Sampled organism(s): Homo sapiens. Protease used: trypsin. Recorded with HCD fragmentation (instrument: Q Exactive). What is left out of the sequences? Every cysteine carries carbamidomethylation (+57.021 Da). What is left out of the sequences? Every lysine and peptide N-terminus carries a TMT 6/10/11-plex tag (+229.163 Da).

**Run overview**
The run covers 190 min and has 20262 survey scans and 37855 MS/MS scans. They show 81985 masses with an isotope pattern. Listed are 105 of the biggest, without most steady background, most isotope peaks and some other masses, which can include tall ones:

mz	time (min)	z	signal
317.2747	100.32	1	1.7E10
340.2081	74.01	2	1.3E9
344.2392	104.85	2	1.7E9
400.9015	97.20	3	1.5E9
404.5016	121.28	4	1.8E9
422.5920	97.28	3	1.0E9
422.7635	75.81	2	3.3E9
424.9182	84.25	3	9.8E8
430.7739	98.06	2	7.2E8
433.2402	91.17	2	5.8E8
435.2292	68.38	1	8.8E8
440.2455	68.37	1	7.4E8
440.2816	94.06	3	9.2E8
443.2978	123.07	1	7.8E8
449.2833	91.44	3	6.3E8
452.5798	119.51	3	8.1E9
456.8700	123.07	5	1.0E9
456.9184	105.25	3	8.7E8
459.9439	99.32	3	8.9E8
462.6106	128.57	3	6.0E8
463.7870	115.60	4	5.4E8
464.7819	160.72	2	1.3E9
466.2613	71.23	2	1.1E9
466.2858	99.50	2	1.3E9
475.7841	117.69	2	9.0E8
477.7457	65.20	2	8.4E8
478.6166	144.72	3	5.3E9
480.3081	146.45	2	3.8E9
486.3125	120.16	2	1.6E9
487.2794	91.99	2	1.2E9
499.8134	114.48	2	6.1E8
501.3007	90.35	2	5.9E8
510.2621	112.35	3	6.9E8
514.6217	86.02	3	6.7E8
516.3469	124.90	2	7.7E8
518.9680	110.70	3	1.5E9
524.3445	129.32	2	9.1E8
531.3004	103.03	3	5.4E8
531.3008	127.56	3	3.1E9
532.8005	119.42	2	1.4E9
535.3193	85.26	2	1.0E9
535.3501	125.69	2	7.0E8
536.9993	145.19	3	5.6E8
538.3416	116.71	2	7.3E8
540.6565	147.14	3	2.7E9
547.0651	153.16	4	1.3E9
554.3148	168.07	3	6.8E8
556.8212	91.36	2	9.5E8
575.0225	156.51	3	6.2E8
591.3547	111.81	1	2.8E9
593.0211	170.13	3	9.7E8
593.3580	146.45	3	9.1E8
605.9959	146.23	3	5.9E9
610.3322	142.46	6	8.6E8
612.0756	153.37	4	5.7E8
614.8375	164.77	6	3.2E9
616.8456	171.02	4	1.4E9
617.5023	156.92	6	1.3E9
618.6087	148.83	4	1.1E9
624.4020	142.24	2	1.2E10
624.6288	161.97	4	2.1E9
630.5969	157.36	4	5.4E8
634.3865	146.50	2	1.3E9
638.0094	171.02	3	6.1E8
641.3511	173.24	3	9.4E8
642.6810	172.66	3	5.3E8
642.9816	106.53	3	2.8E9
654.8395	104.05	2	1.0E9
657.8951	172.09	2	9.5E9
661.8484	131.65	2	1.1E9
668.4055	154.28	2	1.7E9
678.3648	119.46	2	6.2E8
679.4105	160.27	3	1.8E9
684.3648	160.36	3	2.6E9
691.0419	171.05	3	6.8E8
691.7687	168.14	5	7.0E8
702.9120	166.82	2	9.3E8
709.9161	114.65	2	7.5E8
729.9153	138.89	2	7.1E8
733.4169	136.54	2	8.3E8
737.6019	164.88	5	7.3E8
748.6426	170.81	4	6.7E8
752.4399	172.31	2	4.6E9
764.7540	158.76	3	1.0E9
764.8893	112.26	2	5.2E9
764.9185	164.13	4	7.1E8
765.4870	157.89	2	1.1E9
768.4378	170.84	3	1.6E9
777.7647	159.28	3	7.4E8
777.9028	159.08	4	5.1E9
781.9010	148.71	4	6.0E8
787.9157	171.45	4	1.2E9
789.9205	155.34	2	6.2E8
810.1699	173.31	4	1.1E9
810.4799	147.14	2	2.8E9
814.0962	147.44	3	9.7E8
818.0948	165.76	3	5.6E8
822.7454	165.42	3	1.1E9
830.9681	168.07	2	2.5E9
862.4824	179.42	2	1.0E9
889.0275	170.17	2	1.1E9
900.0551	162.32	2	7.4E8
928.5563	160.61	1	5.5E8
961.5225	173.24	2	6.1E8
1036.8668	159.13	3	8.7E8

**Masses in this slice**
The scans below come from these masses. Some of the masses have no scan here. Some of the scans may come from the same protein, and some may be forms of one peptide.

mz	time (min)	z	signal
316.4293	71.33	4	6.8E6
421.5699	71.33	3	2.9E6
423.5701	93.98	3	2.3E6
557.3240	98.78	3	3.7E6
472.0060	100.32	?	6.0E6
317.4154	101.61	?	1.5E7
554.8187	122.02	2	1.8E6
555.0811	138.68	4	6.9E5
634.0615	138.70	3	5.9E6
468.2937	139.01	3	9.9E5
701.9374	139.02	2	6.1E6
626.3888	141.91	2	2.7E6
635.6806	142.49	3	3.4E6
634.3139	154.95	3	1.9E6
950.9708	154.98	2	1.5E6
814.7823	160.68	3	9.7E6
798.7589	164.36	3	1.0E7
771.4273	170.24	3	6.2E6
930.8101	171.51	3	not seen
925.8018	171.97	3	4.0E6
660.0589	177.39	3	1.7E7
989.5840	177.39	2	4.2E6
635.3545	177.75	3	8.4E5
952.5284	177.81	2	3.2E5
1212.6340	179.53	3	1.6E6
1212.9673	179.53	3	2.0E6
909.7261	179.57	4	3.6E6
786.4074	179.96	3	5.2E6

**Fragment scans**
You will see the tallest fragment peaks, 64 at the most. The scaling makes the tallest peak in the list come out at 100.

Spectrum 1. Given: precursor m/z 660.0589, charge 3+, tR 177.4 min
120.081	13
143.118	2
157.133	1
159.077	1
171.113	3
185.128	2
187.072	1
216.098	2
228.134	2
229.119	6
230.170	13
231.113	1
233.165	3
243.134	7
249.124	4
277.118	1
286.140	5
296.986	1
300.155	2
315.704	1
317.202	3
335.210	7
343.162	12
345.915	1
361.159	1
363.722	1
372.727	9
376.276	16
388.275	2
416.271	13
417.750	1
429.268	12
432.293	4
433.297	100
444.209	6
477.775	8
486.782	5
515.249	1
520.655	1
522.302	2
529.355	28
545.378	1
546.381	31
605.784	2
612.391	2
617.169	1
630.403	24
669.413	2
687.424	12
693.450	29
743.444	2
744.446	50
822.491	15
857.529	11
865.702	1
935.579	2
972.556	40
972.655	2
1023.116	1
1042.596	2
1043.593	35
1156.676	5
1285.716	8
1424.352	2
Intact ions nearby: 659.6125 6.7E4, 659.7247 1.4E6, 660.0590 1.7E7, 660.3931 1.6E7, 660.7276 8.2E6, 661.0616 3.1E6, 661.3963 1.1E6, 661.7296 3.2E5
Suggested sequence: SVLTGGLDALEFIGK
How sure: very high
Runners-up: none
From: Protein NOXP20 (FAM114A1, Q8IWE2)
Ion assignments: 120.081 is imm(F); 143.118 is internal GL-CO; 157.133 is internal AL-CO; 159.077 is internal TG; 171.113 is internal GL; 185.128 is internal AL; 187.072 is internal DA; 216.098 is internal TGG; 228.134 is internal GGL; 229.119 is internal LD; 230.170 is intact tag; 243.134 is internal LE; 249.124 is internal EF-CO; 277.118 is internal EF; 286.140 is internal GLD; 300.155 is internal LDA; 317.202 is b1+; 343.162 is internal GGLD; 376.276 is y1+; 388.275 is a2+; 416.271 is b2+; 433.297 is y2+; 529.355 is b3+; 546.381 is y3+; 612.391 is b4-H2O+; 630.403 is b4+; 669.413 is b5-H2O+; 687.424 is b5+; 693.450 is y4+; 744.446 is b6+; 822.491 is y5+; 857.529 is b7+; 935.579 is y6+; 972.556 is b8+; 1043.593 is b9+; 1156.676 is b10+; 1285.716 is b11+

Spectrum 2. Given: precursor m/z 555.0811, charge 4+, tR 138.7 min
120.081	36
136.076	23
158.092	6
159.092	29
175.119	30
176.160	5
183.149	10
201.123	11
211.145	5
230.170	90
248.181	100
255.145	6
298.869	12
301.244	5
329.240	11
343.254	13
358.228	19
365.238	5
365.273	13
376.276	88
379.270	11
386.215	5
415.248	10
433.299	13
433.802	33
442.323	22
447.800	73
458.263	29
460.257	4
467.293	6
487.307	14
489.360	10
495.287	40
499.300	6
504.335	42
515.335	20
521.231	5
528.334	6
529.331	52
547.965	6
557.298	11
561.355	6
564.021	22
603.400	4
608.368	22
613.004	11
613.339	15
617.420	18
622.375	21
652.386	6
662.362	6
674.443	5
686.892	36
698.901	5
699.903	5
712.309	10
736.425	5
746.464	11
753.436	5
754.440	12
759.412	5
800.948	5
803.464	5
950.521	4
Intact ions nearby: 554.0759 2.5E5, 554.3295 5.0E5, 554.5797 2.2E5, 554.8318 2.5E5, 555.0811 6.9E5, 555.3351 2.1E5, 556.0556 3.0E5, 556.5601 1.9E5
Suggested sequence: KGIHYWEVELQK
How sure: very high
Runners-up: none
From: E3 ubiquitin/ISG15 ligase TRIM25 (TRIM25, Q14258)
Ion assignments: 136.076 is imm(Y); 159.092 is imm(W); 230.170 is intact tag; 298.869 is b4+++; 376.276 is y1+; 379.270 is b3++; 415.248 is b6+++; 447.800 is b4++; 458.263 is b7+++; 487.307 is y2-NH3+; 504.335 is y2+; 529.331 is b5++; 617.420 is y3+; 622.375 is b6++; 662.362 is y8++; 686.892 is b7++; 736.425 is b8++; 746.464 is y4+; 800.948 is b9++

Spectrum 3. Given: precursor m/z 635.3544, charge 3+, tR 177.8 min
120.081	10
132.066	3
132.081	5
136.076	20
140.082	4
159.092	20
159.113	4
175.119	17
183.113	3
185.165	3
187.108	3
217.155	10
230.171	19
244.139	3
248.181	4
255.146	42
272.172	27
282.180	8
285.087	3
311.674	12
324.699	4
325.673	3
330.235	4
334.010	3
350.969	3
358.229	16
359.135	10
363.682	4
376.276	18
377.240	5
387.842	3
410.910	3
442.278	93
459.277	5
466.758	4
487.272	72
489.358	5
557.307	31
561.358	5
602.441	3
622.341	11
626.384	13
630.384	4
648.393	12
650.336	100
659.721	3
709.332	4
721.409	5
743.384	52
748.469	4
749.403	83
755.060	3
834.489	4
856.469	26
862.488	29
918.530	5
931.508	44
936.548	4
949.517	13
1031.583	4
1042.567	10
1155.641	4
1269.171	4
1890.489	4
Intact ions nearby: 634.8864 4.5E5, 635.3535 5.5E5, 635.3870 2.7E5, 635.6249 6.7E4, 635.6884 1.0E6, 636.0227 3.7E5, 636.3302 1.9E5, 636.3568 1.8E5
Suggested sequence: QEYVLSVLWDGLPR
How sure: very high
Runners-up: none
From: Tyrosine-protein kinase Fes/Fps (FES, P07332)
Ion assignments: 136.076 is imm(Y); 159.092 is imm(W); 159.113 is internal SV-CO; 175.119 is y1+; 187.108 is internal SV; 230.171 is intact tag; 255.146 is y2-NH3+; 272.172 is y2+; 330.235 is a1+; 358.229 is b1+; 359.135 is internal WDG; 363.682 is y6-NH3++; 442.278 is y4+; 459.277 is a2+; 487.272 is b2+; 557.307 is y5+; 622.341 is a3+; 650.336 is b3+; 721.409 is a4+; 743.384 is y6+; 749.403 is b4+; 834.489 is a5+; 856.469 is y7+; 862.488 is b5+; 931.508 is b6-H2O+; 949.517 is b6+; 1042.567 is y9+

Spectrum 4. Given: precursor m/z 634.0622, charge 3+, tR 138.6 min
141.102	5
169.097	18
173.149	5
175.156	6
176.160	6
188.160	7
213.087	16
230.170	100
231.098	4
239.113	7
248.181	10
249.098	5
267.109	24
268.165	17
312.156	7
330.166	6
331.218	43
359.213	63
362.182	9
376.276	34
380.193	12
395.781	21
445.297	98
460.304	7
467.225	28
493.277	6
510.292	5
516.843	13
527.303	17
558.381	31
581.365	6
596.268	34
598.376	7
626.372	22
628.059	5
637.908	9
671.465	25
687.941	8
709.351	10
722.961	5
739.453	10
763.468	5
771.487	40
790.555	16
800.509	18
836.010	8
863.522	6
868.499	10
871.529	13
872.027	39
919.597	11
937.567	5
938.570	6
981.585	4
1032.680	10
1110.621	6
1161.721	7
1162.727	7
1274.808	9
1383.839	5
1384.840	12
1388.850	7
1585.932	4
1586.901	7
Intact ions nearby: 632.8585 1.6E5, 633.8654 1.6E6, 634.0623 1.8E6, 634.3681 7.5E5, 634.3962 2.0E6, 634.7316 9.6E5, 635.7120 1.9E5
Suggested sequence: EPAVLELEGKK
How sure: very high
Runners-up: none
From: Adenylyl cyclase-associated protein 1 (CAP1, Q01518)
Ion assignments: 230.170 is intact tag; 268.165 is internal PAV; 331.218 is a1+; 359.213 is b1+; 376.276 is y1+; 395.781 is y3++; 460.304 is y4++; 510.292 is internal PAVLE; 516.843 is y5++; 527.303 is b3+; 581.365 is y6++; 598.376 is a4+; 626.372 is b4+; 628.059 is parent-H2O+++; 637.908 is y7++; 722.961 is y9++; 739.453 is b5+; 771.487 is y10++; 790.555 is y3+; 868.499 is b6+; 919.597 is y4+; 981.585 is b7+; 1032.680 is y5+; 1110.621 is b8+; 1161.721 is y6+; 1162.727 is y6+ M+1; 1274.808 is y7+

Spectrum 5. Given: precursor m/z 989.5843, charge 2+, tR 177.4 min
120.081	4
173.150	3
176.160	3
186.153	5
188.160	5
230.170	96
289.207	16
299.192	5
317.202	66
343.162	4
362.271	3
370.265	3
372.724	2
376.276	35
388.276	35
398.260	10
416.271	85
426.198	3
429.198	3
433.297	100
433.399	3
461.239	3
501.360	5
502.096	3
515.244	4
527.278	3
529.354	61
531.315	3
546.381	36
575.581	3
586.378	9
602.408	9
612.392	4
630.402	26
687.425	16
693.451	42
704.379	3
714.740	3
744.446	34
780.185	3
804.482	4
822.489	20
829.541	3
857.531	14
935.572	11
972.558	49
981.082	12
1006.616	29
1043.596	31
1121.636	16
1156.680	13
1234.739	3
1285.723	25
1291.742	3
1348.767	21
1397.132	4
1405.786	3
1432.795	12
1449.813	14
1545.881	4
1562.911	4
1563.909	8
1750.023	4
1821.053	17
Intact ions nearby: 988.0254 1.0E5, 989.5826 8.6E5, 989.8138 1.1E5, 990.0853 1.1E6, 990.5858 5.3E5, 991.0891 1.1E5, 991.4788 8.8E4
The same neutral mass as scan 1, in a different charge state and at about the same time. Shared peaks include scan 1's b10+, b11+, y1+, y2+, y3+, y4+, y5+ and y6+.
Suggested sequence: SVLTGGLDALEFIGK
How sure: very high
Runners-up: none
From: Protein NOXP20 (FAM114A1, Q8IWE2)
Ion assignments: 120.081 is imm(F); 230.170 is intact tag; 289.207 is a1+; 317.202 is b1+; 343.162 is internal GGLD; 376.276 is y1+; 388.276 is a2+; 398.260 is b2-H2O+; 416.271 is b2+; 429.198 is internal DALE; 433.297 is y2+; 461.239 is internal ALEF; 501.360 is a3+; 529.354 is b3+; 546.381 is y3+; 602.408 is a4+; 612.392 is b4-H2O+; 630.402 is b4+; 687.425 is b5+; 693.451 is y4+; 744.446 is b6+; 804.482 is y5-H2O+; 822.489 is y5+; 829.541 is a7+; 857.531 is b7+; 935.572 is y6+; 972.558 is b8+; 981.082 is parent-NH3++; 1006.616 is y7+; 1043.596 is b9+; 1121.636 is y8+; 1156.680 is b10+; 1285.723 is b11+; 1291.742 is y10+; 1348.767 is y11+; 1432.795 is b12+; 1449.813 is y12+; 1545.881 is b13+; 1562.911 is y13+

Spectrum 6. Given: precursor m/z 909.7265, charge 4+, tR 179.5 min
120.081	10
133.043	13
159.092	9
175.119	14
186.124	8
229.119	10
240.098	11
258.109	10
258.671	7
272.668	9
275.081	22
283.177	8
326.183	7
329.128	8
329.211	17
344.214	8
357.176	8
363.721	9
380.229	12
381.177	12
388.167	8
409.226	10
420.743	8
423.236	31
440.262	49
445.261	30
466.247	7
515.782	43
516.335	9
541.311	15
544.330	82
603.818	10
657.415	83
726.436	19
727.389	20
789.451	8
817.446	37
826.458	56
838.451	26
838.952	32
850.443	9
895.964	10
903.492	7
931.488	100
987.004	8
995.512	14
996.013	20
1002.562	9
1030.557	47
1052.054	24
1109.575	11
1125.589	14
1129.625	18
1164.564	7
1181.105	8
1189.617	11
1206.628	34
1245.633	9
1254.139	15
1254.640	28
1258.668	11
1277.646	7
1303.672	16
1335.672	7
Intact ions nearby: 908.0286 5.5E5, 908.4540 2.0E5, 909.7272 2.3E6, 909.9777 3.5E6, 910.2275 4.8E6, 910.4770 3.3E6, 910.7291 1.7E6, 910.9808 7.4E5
Suggested sequence: NTVLCNVVEQFLQADLAREPPADVWTPPAR
How sure: very high
Runners-up: none
From: E3 ubiquitin/ISG15 ligase TRIM25 (TRIM25, Q14258)
Ion assignments: 120.081 is imm(F); 133.043 is imm(C(cam)); 159.092 is imm(W); 175.119 is y1+; 229.119 is internal VE; 240.098 is internal EQ-H2O; 258.109 is internal EQ; 275.081 is internal CN; 326.183 is y3-NH3+; 344.214 is b1+; 357.176 is internal VEQ; 381.177 is internal PPAD; 388.167 is internal LCN; 423.236 is y4-NH3+; 440.262 is y4+; 445.261 is b2+; 516.335 is a3+; 541.311 is y5+; 544.330 is b3+; 603.818 is y11++; 657.415 is b4+; 727.389 is y6+; 789.451 is a5+; 817.446 is b5+; 826.458 is y7+; 838.451 is y15++; 838.952 is y15++ M+1; 895.964 is y16++; 903.492 is a6+; 931.488 is b6+; 987.004 is y18-NH3++; 995.512 is y18++; 996.013 is y18++ M+1; 1002.562 is a7+; 1030.557 is b7+; 1052.054 is y19++; 1109.575 is y10+; 1125.589 is y20++; 1129.625 is b8+; 1181.105 is y21-NH3++; 1189.617 is y21++; 1206.628 is y11+; 1245.633 is y22-NH3++; 1254.139 is y22++; 1254.640 is y22++ M+1; 1258.668 is b9+; 1303.672 is y23++; 1335.672 is y12+

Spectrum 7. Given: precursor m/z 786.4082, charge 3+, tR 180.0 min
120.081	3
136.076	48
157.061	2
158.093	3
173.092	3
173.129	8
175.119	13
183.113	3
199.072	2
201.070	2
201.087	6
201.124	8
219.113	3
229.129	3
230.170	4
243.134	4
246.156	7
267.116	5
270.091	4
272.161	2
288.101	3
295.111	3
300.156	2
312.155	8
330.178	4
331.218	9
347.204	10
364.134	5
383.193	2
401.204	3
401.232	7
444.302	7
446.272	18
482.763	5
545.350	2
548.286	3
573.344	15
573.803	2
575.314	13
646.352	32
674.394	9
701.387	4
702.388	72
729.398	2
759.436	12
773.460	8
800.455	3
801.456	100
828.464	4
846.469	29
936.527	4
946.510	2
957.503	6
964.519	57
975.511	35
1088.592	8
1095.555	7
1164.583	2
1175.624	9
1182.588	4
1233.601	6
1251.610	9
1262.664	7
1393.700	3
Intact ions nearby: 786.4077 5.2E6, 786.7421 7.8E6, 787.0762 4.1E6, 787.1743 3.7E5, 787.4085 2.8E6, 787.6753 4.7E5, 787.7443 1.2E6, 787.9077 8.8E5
Suggested sequence: TIEEVYMSSIESLAEVTAR
How sure: very high
Runners-up: none
From: Protein NOXP20 (FAM114A1, Q8IWE2)
Ion assignments: 136.076 is imm(Y); 158.093 is y1-NH3+; 173.092 is internal TA; 173.129 is internal SI-CO; 175.119 is y1+; 183.113 is internal SI-H2O; 201.087 is internal AE; 201.124 is internal SI; 229.129 is y2-NH3+; 230.170 is intact tag; 243.134 is internal IE; 246.156 is y2+; 267.116 is internal YM-CO; 272.161 is internal SLA; 295.111 is internal YM; 300.156 is internal AEV; 330.178 is y3-NH3+; 331.218 is b1+; 347.204 is y3+; 401.204 is internal ESLA; 444.302 is b2+; 446.272 is y4+; 545.350 is a3+; 573.344 is b3+; 575.314 is y5+; 646.352 is y6+; 674.394 is a4+; 702.388 is b4+; 759.436 is y7+; 773.460 is a5+; 801.456 is b5+; 828.464 is y8-H2O+; 846.469 is y8+; 936.527 is a6+; 946.510 is b6-H2O+; 957.503 is y9-H2O+; 964.519 is b6+; 975.511 is y9+; 1088.592 is y10+; 1095.555 is b7+; 1164.583 is b8-H2O+; 1175.624 is y11+; 1182.588 is b8+; 1251.610 is b9-H2O+; 1262.664 is y12+; 1393.700 is y13+

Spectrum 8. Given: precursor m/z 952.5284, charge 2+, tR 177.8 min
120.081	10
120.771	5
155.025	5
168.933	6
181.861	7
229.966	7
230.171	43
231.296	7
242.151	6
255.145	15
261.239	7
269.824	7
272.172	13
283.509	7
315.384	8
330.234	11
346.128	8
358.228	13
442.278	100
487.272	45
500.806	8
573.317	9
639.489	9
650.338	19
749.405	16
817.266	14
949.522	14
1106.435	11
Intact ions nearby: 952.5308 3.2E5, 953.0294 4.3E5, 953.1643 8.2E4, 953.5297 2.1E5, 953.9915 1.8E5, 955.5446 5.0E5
Same neutral mass as scan 3, at another charge and at about the same time. Shared peaks include that scan's b1+, b2+, b3+, b4+, b6+, y2+ and y4+.
Suggested sequence: QEYVLSVLWDGLPR
How sure: very high
Runners-up: none
From: Tyrosine-protein kinase Fes/Fps (FES, P07332)
Ion assignments: 230.171 is intact tag; 255.145 is y2-NH3+; 272.172 is y2+; 330.234 is a1+; 358.228 is b1+; 442.278 is y4+; 487.272 is b2+; 650.338 is b3+; 749.405 is b4+; 949.522 is b6+

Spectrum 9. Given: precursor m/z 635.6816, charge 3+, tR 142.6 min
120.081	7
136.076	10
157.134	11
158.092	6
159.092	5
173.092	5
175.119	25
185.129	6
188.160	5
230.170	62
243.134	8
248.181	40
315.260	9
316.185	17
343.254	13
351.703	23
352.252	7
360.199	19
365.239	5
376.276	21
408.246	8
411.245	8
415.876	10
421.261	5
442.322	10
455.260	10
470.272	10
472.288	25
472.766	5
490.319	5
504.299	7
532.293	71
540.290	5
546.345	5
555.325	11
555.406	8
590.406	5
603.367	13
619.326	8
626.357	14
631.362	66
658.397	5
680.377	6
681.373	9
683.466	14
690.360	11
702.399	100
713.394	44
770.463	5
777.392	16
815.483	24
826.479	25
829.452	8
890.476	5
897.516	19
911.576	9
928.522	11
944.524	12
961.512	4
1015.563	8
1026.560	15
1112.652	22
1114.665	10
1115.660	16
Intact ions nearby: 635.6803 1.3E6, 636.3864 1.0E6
Suggested sequence: SSQVAIEALSAM(ox)PTVR
How sure: very high
Runners-up: none
From: Antigen peptide transporter 1 (TAP1, Q03518)
Ion assignments: 158.092 is y1-NH3+; 175.119 is y1+; 230.170 is intact tag; 455.260 is y4-NH3+; 472.288 is y4+; 504.299 is a3+; 532.293 is b3+; 555.325 is y5-CH4SO+; 603.367 is a4+; 619.326 is y5+; 631.362 is b4+; 690.360 is y6+; 702.399 is b5+; 713.394 is y7-CH4SO+; 777.392 is y7+; 815.483 is b6+; 826.479 is y8-CH4SO+; 890.476 is y8+; 897.516 is y9-CH4SO+; 944.524 is b7+; 961.512 is y9+; 1015.563 is b8+; 1026.560 is y10-CH4SO+

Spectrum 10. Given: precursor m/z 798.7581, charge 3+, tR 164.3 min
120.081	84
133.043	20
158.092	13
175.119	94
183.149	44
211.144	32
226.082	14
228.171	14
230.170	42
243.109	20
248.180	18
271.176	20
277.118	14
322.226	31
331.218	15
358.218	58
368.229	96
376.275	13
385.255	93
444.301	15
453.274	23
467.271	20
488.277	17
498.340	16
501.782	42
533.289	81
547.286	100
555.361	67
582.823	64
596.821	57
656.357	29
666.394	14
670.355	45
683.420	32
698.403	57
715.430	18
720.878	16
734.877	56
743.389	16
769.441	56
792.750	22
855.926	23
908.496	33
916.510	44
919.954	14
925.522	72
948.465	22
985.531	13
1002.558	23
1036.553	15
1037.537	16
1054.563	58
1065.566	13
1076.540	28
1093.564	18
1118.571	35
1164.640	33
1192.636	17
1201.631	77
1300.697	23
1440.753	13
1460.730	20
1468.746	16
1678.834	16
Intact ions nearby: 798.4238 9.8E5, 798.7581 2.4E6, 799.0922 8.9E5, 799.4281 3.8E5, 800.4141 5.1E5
Suggested sequence: TIRDAFCVFEQNQGLPLR with an M+1 precursor
How sure: very high
Runners-up: none
From: Amine oxidase [copper-containing] 3 (AOC3, Q16853)
Ion assignments: 120.081 is imm(F); 133.043 is imm(C(cam)); 158.092 is y1-NH3+; 175.119 is y1+; 183.149 is internal LP-CO; 211.144 is internal LP; 230.170 is intact tag; 243.109 is internal QN; 271.176 is y2-NH3+; 277.118 is internal FE; 331.218 is b1+; 358.218 is b4++; 368.229 is y3-NH3+; 385.255 is y3+; 444.301 is b2+; 467.271 is b6++; 498.340 is y4+; 547.286 is b7++; 555.361 is y5+; 596.821 is b8++; 666.394 is y6-NH3+; 670.355 is b9++; 683.420 is y6+; 698.403 is b4-NH3+; 715.430 is b4+; 734.877 is b10++; 769.441 is b5-NH3+; 792.750 is parent-NH3+++; 855.926 is b12++; 908.496 is y8-NH3+; 916.510 is b6-NH3+; 919.954 is b13++; 925.522 is y8+; 948.465 is b14++; 1036.553 is y9-H2O+; 1037.537 is y9-NH3+; 1054.563 is y9+; 1065.566 is a7+; 1076.540 is b7-NH3+; 1093.564 is b7+; 1164.640 is a8+; 1192.636 is b8+; 1201.631 is y10+; 1300.697 is y11+; 1440.753 is a10+; 1460.730 is y12+; 1468.746 is b10+; 1678.834 is y14+

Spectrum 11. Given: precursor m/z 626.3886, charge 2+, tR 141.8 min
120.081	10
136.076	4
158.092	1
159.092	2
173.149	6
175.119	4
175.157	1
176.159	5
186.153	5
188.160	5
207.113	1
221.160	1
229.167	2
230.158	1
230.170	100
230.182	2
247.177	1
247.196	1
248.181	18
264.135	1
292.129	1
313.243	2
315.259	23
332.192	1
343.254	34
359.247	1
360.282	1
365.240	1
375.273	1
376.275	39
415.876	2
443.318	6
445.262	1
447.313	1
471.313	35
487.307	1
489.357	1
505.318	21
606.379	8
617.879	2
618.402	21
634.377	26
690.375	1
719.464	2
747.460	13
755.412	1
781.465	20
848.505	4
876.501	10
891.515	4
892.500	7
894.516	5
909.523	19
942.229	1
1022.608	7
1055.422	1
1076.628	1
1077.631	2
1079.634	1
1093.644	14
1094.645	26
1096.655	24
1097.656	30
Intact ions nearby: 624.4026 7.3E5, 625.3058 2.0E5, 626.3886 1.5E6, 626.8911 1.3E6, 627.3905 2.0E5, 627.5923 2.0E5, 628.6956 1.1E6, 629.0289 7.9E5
Suggested sequence: LAGYLEK
How sure: very high
Runners-up: none
From: Keratin, type I cuticular Ha5 (KRT35, Q92764) (or a close relative), a common contaminant
Ion assignments: 136.076 is imm(Y); 230.170 is intact tag; 292.129 is internal AGY; 315.259 is a1+; 343.254 is b1+; 359.247 is y1-NH3+; 376.275 is y1+; 443.318 is a3+; 471.313 is b3+; 487.307 is y2-H2O+; 505.318 is y2+; 606.379 is a4+; 617.879 is parent-NH3++; 618.402 is y3+; 634.377 is b4+; 719.464 is a5+; 747.460 is b5+; 781.465 is y4+; 848.505 is a6+; 876.501 is b6+; 891.515 is y6-H2O+; 892.500 is y6-NH3+; 909.523 is y6+

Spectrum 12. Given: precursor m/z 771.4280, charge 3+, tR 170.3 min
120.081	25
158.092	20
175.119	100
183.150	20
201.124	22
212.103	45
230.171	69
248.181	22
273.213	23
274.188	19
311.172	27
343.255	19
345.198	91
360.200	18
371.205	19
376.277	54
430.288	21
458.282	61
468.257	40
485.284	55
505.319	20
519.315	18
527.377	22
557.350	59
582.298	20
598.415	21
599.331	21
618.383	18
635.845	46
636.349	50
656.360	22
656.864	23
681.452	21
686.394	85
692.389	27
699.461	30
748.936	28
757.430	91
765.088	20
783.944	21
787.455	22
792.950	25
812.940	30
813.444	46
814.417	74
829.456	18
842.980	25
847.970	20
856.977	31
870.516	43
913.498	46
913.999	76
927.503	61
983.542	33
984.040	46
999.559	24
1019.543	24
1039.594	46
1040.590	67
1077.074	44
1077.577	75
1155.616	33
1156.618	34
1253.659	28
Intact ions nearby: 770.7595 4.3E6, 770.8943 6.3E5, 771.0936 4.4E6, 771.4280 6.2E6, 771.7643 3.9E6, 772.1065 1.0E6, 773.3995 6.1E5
Suggested sequence: not identified

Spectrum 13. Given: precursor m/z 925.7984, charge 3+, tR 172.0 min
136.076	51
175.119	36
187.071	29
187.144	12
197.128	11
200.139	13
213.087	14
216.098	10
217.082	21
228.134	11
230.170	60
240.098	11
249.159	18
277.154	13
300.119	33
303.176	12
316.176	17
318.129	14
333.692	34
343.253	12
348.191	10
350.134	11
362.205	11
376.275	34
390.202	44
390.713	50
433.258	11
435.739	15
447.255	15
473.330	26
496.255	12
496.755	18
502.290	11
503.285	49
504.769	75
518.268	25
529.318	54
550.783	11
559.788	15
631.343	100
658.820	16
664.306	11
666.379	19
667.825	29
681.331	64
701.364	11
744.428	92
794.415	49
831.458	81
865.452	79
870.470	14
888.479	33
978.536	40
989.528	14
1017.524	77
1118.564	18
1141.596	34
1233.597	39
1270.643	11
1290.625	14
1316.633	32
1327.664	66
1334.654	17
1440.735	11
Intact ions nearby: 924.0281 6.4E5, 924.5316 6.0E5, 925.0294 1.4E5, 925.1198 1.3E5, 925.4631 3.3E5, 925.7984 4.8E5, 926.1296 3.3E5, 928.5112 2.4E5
Suggested sequence: CIQLSGETDTIGEYIALYQSQR with an M+1 precursor
How sure: very high
Runners-up: none
From: Golgin subfamily A member 2 (GOLGA2, Q08379)
Ion assignments: 136.076 is imm(Y); 175.119 is y1+; 187.071 is internal GE; 216.098 is internal QS; 217.082 is internal TD; 230.170 is intact tag; 249.159 is internal YI-CO; 277.154 is internal YI; 300.119 is internal TDT-H2O; 303.176 is y2+; 318.129 is internal TDT; 348.191 is internal YIA; 350.134 is internal GEY; 362.205 is a1+; 390.202 is b1+; 503.285 is b2+; 518.268 is y4+; 631.343 is b3+; 664.306 is y5-NH3+; 681.331 is y5+; 744.428 is b4+; 794.415 is y6+; 831.458 is b5+; 865.452 is y7+; 870.470 is b6-H2O+; 888.479 is b6+; 978.536 is y8+; 989.528 is a7+; 1017.524 is b7+; 1118.564 is b8+; 1141.596 is y9+; 1233.597 is b9+; 1270.643 is y10+; 1316.633 is b10-H2O+; 1327.664 is y11+; 1334.654 is b10+; 1440.735 is y12+

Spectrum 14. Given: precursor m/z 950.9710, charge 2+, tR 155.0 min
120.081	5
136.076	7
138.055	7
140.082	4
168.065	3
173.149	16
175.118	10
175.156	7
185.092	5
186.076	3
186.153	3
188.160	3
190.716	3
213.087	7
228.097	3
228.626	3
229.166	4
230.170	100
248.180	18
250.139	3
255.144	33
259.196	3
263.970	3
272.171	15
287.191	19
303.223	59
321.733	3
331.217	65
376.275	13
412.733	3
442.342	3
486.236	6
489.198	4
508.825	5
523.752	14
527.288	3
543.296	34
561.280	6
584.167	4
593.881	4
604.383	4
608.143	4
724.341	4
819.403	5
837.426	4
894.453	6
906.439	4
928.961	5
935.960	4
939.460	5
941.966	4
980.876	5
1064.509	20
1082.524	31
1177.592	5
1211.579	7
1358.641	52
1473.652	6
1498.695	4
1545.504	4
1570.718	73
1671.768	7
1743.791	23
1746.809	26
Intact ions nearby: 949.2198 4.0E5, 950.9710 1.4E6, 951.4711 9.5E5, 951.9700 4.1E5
Suggested sequence: TPDFESTGLYSAMPR
How sure: very high
Runners-up: none
From: Glycine amidinotransferase, mitochondrial (GATM, P50440)
Ion assignments: 120.081 is imm(F); 136.076 is imm(Y); 175.118 is y1+; 185.092 is internal PD-CO; 213.087 is internal PD; 230.170 is intact tag; 255.144 is y2-NH3+; 272.171 is y2+; 303.223 is a1+; 331.217 is b1+; 489.198 is internal PDFE; 543.296 is b3+; 561.280 is y5+; 724.341 is y6+; 819.403 is b5+; 837.426 is y7+; 894.453 is y8+; 906.439 is b6+; 941.966 is parent-H2O++; 1064.509 is b8+; 1082.524 is y10+; 1177.592 is b9+; 1211.579 is y11+; 1358.641 is y12+; 1473.652 is y13+; 1570.718 is y14+

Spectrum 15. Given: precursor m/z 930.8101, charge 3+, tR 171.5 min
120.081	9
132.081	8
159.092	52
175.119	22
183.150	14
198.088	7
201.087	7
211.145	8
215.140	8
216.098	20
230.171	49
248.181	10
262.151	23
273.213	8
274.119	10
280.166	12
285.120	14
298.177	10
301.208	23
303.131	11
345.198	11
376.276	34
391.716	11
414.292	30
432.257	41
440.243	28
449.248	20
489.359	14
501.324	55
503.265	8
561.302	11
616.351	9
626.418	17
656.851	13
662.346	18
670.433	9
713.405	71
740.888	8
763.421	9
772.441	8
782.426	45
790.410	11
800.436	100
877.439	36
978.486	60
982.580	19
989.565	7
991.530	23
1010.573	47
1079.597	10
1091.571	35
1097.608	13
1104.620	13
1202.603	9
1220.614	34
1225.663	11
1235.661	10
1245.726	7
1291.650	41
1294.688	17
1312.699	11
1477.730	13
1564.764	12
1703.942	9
Suggested sequence: AISPDSPISQSWAEITSQTEGLSR with an M+1 precursor
How sure: very high
Runners-up: none
From: Tyrosine-protein kinase Fes/Fps (FES, P07332)
Ion assignments: 159.092 is imm(W); 175.119 is y1+; 183.150 is internal PI-CO; 198.088 is internal SQ-H2O; 201.087 is internal AE; 211.145 is internal PI; 215.140 is internal IT; 216.098 is internal SQ; 230.171 is intact tag; 262.151 is y2+; 273.213 is a1+; 274.119 is internal SW; 280.166 is internal ISP-H2O; 285.120 is internal SQS-H2O; 298.177 is internal ISP; 301.208 is b1+; 303.131 is internal SQS; 414.292 is b2+; 432.257 is y4+; 501.324 is b3+; 561.302 is y5+; 662.346 is y6+; 713.405 is b5+; 772.441 is a6+; 782.426 is b6-H2O+; 790.410 is y7+; 800.436 is b6+; 877.439 is y8+; 978.486 is y9+; 982.580 is a8+; 1010.573 is b8+; 1079.597 is b9-H2O+; 1091.571 is y10+; 1097.608 is b9+; 1202.603 is y11-H2O+; 1220.614 is y11+; 1225.663 is b10+; 1291.650 is y12+; 1294.688 is b11-H2O+; 1312.699 is b11+; 1477.730 is y13+; 1564.764 is y14+

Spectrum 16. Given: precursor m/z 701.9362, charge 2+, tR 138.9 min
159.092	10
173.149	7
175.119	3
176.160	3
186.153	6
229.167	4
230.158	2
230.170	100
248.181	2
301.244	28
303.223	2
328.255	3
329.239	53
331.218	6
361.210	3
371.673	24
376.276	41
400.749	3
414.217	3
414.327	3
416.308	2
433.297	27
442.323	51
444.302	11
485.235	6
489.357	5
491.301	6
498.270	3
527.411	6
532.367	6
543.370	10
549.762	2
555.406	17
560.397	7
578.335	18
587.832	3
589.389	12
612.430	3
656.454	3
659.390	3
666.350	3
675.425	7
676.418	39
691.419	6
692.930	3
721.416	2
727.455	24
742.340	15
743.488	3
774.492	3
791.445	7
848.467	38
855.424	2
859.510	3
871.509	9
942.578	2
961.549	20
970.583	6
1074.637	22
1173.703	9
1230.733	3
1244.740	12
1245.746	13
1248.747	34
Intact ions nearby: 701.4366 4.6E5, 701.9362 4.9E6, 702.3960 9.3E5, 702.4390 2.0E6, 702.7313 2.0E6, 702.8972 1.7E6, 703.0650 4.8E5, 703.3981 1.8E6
Suggested sequence: VLIGDSGVGK
How sure: very high
Runners-up: none
From: Ras-related protein Rab-11B (RAB11B, Q15907) (or a close relative)
Ion assignments: 230.170 is intact tag; 301.244 is a1+; 329.239 is b1+; 376.276 is y1+; 414.327 is a2+; 433.297 is y2+; 442.323 is b2+; 527.411 is a3+; 532.367 is y3+; 555.406 is b3+; 589.389 is y4+; 612.430 is b4+; 659.390 is y5-NH3+; 676.418 is y5+; 692.930 is parent-H2O++; 727.455 is b5+; 791.445 is y6+; 848.467 is y7+; 871.509 is b7+; 942.578 is a8+; 961.549 is y8+; 970.583 is b8+; 1074.637 is y9+

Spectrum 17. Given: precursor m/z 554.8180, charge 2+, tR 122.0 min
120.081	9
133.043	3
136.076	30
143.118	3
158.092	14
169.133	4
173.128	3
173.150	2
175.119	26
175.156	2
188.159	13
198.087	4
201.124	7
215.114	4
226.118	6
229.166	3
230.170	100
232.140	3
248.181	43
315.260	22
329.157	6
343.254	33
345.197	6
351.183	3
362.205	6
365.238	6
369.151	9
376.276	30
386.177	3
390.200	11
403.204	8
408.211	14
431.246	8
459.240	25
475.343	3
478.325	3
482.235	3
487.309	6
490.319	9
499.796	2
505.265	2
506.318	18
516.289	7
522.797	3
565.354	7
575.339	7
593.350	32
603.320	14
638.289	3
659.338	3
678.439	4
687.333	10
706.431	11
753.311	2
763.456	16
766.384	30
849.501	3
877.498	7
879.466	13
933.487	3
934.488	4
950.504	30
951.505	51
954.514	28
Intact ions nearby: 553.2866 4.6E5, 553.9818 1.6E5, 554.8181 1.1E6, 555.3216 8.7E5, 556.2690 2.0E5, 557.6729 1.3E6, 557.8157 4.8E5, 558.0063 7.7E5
Suggested sequence: LYSLGNGR
How sure: very high
Runners-up: none
From: 2',3'-cyclic-nucleotide 3'-phosphodiesterase (CNP, P09543)
Ion assignments: 136.076 is imm(Y); 158.092 is y1-NH3+; 175.119 is y1+; 215.114 is y2-NH3+; 230.170 is intact tag; 232.140 is y2+; 315.260 is a1+; 329.157 is y3-NH3+; 343.254 is b1+; 386.177 is y4-NH3+; 403.204 is y4+; 478.325 is a2+; 506.318 is b2+; 516.289 is y5+; 565.354 is a3+; 575.339 is b3-H2O+; 593.350 is b3+; 603.320 is y6+; 678.439 is a4+; 706.431 is b4+; 763.456 is b5+; 766.384 is y7+; 849.501 is a6+; 877.498 is b6+

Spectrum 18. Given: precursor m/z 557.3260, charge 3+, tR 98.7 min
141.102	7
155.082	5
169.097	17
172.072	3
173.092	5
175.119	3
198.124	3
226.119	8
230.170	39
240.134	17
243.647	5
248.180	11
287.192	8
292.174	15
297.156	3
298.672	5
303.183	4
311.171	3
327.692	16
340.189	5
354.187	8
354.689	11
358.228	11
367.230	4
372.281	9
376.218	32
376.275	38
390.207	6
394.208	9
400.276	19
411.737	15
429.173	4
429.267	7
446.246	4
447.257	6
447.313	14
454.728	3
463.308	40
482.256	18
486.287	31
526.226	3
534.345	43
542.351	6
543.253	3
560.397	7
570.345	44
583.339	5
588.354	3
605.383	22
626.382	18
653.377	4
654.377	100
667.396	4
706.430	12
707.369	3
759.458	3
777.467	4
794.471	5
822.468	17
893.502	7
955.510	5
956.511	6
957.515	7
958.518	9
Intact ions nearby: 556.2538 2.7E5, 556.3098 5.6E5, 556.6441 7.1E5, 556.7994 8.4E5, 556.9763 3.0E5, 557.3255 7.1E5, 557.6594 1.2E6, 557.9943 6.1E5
Suggested sequence: QAGPAPAAATAASK
How sure: very high
Runners-up: none
From: Death-inducer obliterator 1 (DIDO1, Q9BTC0)
Ion assignments: 141.102 is internal PA-CO; 155.082 is internal GP; 169.097 is internal PA; 173.092 is internal AT; 226.119 is internal AGP; 230.170 is intact tag; 240.134 is internal APA; 297.156 is internal AGPA; 311.171 is internal APAA; 358.228 is b1+; 376.275 is y1+; 429.267 is b2+; 463.308 is y2+; 486.287 is b3+; 534.345 is y3+; 583.339 is b4+; 588.354 is y4-NH3+; 605.383 is y4+; 626.382 is a5+; 654.377 is b5+; 706.430 is y5+; 759.458 is y6-H2O+; 777.467 is y6+; 794.471 is a7+; 822.468 is b7+; 893.502 is b8+

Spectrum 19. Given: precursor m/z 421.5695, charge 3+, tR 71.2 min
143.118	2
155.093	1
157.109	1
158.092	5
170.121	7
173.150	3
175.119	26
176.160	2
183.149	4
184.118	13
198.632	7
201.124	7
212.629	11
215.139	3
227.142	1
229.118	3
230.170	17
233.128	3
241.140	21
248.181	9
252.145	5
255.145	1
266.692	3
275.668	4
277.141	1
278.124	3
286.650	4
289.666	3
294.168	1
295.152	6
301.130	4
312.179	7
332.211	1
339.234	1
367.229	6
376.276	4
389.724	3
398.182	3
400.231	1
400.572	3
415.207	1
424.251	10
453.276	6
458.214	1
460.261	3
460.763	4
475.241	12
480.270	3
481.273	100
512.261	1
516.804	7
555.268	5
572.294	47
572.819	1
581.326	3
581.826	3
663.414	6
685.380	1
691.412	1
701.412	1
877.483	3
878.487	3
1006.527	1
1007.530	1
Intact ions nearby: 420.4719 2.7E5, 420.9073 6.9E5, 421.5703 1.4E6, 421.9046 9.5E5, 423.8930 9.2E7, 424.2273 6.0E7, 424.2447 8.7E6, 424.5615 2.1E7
Suggested sequence: HGGPLPYHR
How sure: very high
Runners-up: none
From: Amine oxidase [copper-containing] 3 (AOC3, Q16853) (or a close relative)
Ion assignments: 157.109 is y1-H2O+; 158.092 is y1-NH3+; 175.119 is y1+; 184.118 is b1++; 212.629 is b2++; 230.170 is intact tag; 241.140 is b3++; 286.650 is y4++; 289.666 is b4++; 294.168 is y2-H2O+; 295.152 is y2-NH3+; 301.130 is internal YH; 312.179 is y2+; 339.234 is a1+; 367.229 is b1+; 398.182 is internal PYH; 424.251 is b2+; 453.276 is a3+; 458.214 is y3-NH3+; 475.241 is y3+; 481.273 is b3+; 555.268 is y4-NH3+; 572.294 is y4+; 663.414 is a5+; 685.380 is y5+; 691.412 is b5+

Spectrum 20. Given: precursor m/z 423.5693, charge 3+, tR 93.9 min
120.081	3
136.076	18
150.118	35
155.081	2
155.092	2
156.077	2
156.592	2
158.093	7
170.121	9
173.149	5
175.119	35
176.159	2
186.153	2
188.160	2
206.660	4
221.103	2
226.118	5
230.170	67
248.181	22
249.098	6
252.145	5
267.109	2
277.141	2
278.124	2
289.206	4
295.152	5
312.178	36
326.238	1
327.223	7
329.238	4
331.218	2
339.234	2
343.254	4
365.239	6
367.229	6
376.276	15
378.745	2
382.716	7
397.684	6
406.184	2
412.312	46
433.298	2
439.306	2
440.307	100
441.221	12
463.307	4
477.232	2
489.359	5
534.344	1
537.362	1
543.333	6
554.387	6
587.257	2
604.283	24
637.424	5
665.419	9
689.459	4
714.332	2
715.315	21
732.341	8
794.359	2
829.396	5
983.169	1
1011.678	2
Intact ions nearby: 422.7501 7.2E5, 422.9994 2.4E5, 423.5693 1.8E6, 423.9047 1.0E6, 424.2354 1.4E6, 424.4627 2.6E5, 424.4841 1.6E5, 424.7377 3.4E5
Suggested sequence: PLPQYEHR
How sure: very high
Runners-up: none
From: Antigen peptide transporter 1 (TAP1, Q03518)
Ion assignments: 136.076 is imm(Y); 156.592 is y2++; 158.093 is y1-NH3+; 175.119 is y1+; 226.118 is internal PQ; 230.170 is intact tag; 249.098 is internal EH-H2O; 267.109 is internal EH; 295.152 is y2-NH3+; 312.178 is y2+; 327.223 is b1+; 412.312 is a2+; 440.307 is b2+; 441.221 is y3+; 537.362 is b3+; 587.257 is y4-NH3+; 604.283 is y4+; 637.424 is a4+; 665.419 is b4+; 714.332 is y5-H2O+; 715.315 is y5-NH3+; 732.341 is y5+; 829.396 is y6+

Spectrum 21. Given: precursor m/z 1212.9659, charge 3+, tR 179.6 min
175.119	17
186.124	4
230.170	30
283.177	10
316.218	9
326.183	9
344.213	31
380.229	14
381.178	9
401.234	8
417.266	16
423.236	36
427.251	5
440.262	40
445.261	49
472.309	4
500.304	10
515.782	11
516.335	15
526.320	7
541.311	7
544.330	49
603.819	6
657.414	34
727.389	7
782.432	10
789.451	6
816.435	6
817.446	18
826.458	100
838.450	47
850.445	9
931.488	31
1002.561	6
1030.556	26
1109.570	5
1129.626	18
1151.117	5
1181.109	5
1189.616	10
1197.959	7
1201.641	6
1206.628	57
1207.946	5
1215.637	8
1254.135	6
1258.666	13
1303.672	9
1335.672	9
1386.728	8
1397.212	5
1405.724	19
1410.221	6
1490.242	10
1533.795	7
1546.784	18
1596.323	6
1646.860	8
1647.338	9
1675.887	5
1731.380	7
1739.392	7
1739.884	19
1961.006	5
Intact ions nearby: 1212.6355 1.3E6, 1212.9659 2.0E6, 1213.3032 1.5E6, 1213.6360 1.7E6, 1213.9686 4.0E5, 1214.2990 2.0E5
Suggested sequence: NTVLCNVVEQFLQADLAREPPADVWTPPAR with an M+1 precursor
How sure: very high
Runners-up: none
From: E3 ubiquitin/ISG15 ligase TRIM25 (TRIM25, Q14258)
Ion assignments: 175.119 is y1+; 230.170 is intact tag; 316.218 is a1+; 326.183 is y3-NH3+; 344.213 is b1+; 381.178 is internal PPAD; 417.266 is a2+; 423.236 is y4-NH3+; 427.251 is b2-H2O+; 440.262 is y4+; 445.261 is b2+; 516.335 is a3+; 526.320 is b3-H2O+; 541.311 is y5+; 544.330 is b3+; 603.819 is y11++; 657.414 is b4+; 727.389 is y6+; 789.451 is a5+; 817.446 is b5+; 826.458 is y7+; 838.450 is y15++; 931.488 is b6+; 1002.561 is a7+; 1030.556 is b7+; 1109.570 is y10+; 1129.626 is b8+; 1151.117 is b18++; 1181.109 is y21-NH3++; 1189.616 is y21++; 1206.628 is y11+; 1215.637 is b19++; 1254.135 is y22++; 1258.666 is b9+; 1303.672 is y23++; 1335.672 is y12+; 1386.728 is b10+; 1397.212 is b23-NH3++; 1405.724 is b23++; 1410.221 is y25++; 1490.242 is y26++; 1533.795 is b11+; 1546.784 is y27++; 1596.323 is y28++; 1647.338 is b27++; 1675.887 is y15+; 1731.380 is b29++; 1961.006 is b15+

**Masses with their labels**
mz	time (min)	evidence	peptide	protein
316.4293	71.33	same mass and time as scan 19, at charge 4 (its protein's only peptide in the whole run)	HGGPLPYHR	AOC3 (or a close relative) (rests on one peptide)
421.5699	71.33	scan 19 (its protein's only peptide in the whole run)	HGGPLPYHR	AOC3 (or a close relative) (rests on one peptide)
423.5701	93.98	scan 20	PLPQYEHR	TAP1
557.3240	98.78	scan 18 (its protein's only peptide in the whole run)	QAGPAPAAATAASK	DIDO1 (rests on one peptide)
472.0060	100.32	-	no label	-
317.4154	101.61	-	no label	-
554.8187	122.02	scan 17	LYSLGNGR	CNP
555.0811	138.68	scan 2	KGIHYWEVELQK	TRIM25
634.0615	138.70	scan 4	EPAVLELEGKK	CAP1
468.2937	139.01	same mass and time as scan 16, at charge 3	VLIGDSGVGK	RAB11B (or a close relative)
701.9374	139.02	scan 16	VLIGDSGVGK	RAB11B (or a close relative)
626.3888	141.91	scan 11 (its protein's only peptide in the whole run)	LAGYLEK	KRT35 (or a close relative), a contaminant (rests on one peptide)
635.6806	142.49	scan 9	SSQVAIEALSAM(ox)PTVR	TAP1
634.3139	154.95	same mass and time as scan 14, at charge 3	TPDFESTGLYSAMPR	GATM
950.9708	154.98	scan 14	TPDFESTGLYSAMPR	GATM
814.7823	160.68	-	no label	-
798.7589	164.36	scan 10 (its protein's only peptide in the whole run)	TIRDAFCVFEQNQGLPLR with an M+1 precursor	AOC3 (rests on one peptide)
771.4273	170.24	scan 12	no label	-
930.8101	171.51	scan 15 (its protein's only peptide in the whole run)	AISPDSPISQSWAEITSQTEGLSR with an M+1 precursor	FES (rests on one peptide)
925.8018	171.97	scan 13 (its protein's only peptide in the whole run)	CIQLSGETDTIGEYIALYQSQR with an M+1 precursor	GOLGA2 (rests on one peptide)
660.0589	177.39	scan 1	SVLTGGLDALEFIGK	FAM114A1
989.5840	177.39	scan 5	SVLTGGLDALEFIGK	FAM114A1
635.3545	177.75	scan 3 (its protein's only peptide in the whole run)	QEYVLSVLWDGLPR	FES (rests on one peptide)
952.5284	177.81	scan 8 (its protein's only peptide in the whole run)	QEYVLSVLWDGLPR	FES (rests on one peptide)
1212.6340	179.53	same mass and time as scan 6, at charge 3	NTVLCNVVEQFLQADLAREPPADVWTPPAR	TRIM25
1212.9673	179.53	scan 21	NTVLCNVVEQFLQADLAREPPADVWTPPAR with an M+1 precursor	TRIM25
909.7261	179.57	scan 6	NTVLCNVVEQFLQADLAREPPADVWTPPAR	TRIM25
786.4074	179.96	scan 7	TIEEVYMSSIESLAEVTAR	FAM114A1

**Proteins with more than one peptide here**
- Scans 1, 5 and 7: 2 peptides of Protein NOXP20 (FAM114A1, Q8IWE2). These scans cover residues 222-236 and 439-457 of its 563 residues.
- Scans 2, 6 and 21: 2 peptides of E3 ubiquitin/ISG15 ligase TRIM25 (TRIM25, Q14258). These scans cover residues 66-95 and 509-520 of its 630 residues.
- Scans 3, 8 and 15: 2 peptides of Tyrosine-protein kinase Fes/Fps (FES, P07332). These scans cover residues 62-85 and 489-502 of its 822 residues.
- Scans 9 and 20: 2 peptides of Antigen peptide transporter 1 (TAP1, Q03518). These scans cover residues 363-378 and 568-575 of its 748 residues.
- Scans 10 and 19: 2 peptides of Amine oxidase [copper-containing] 3 (AOC3, Q16853). These scans cover residues 160-168 and 424-441 of its 763 residues. 1 of the peptides could also come from a close relative.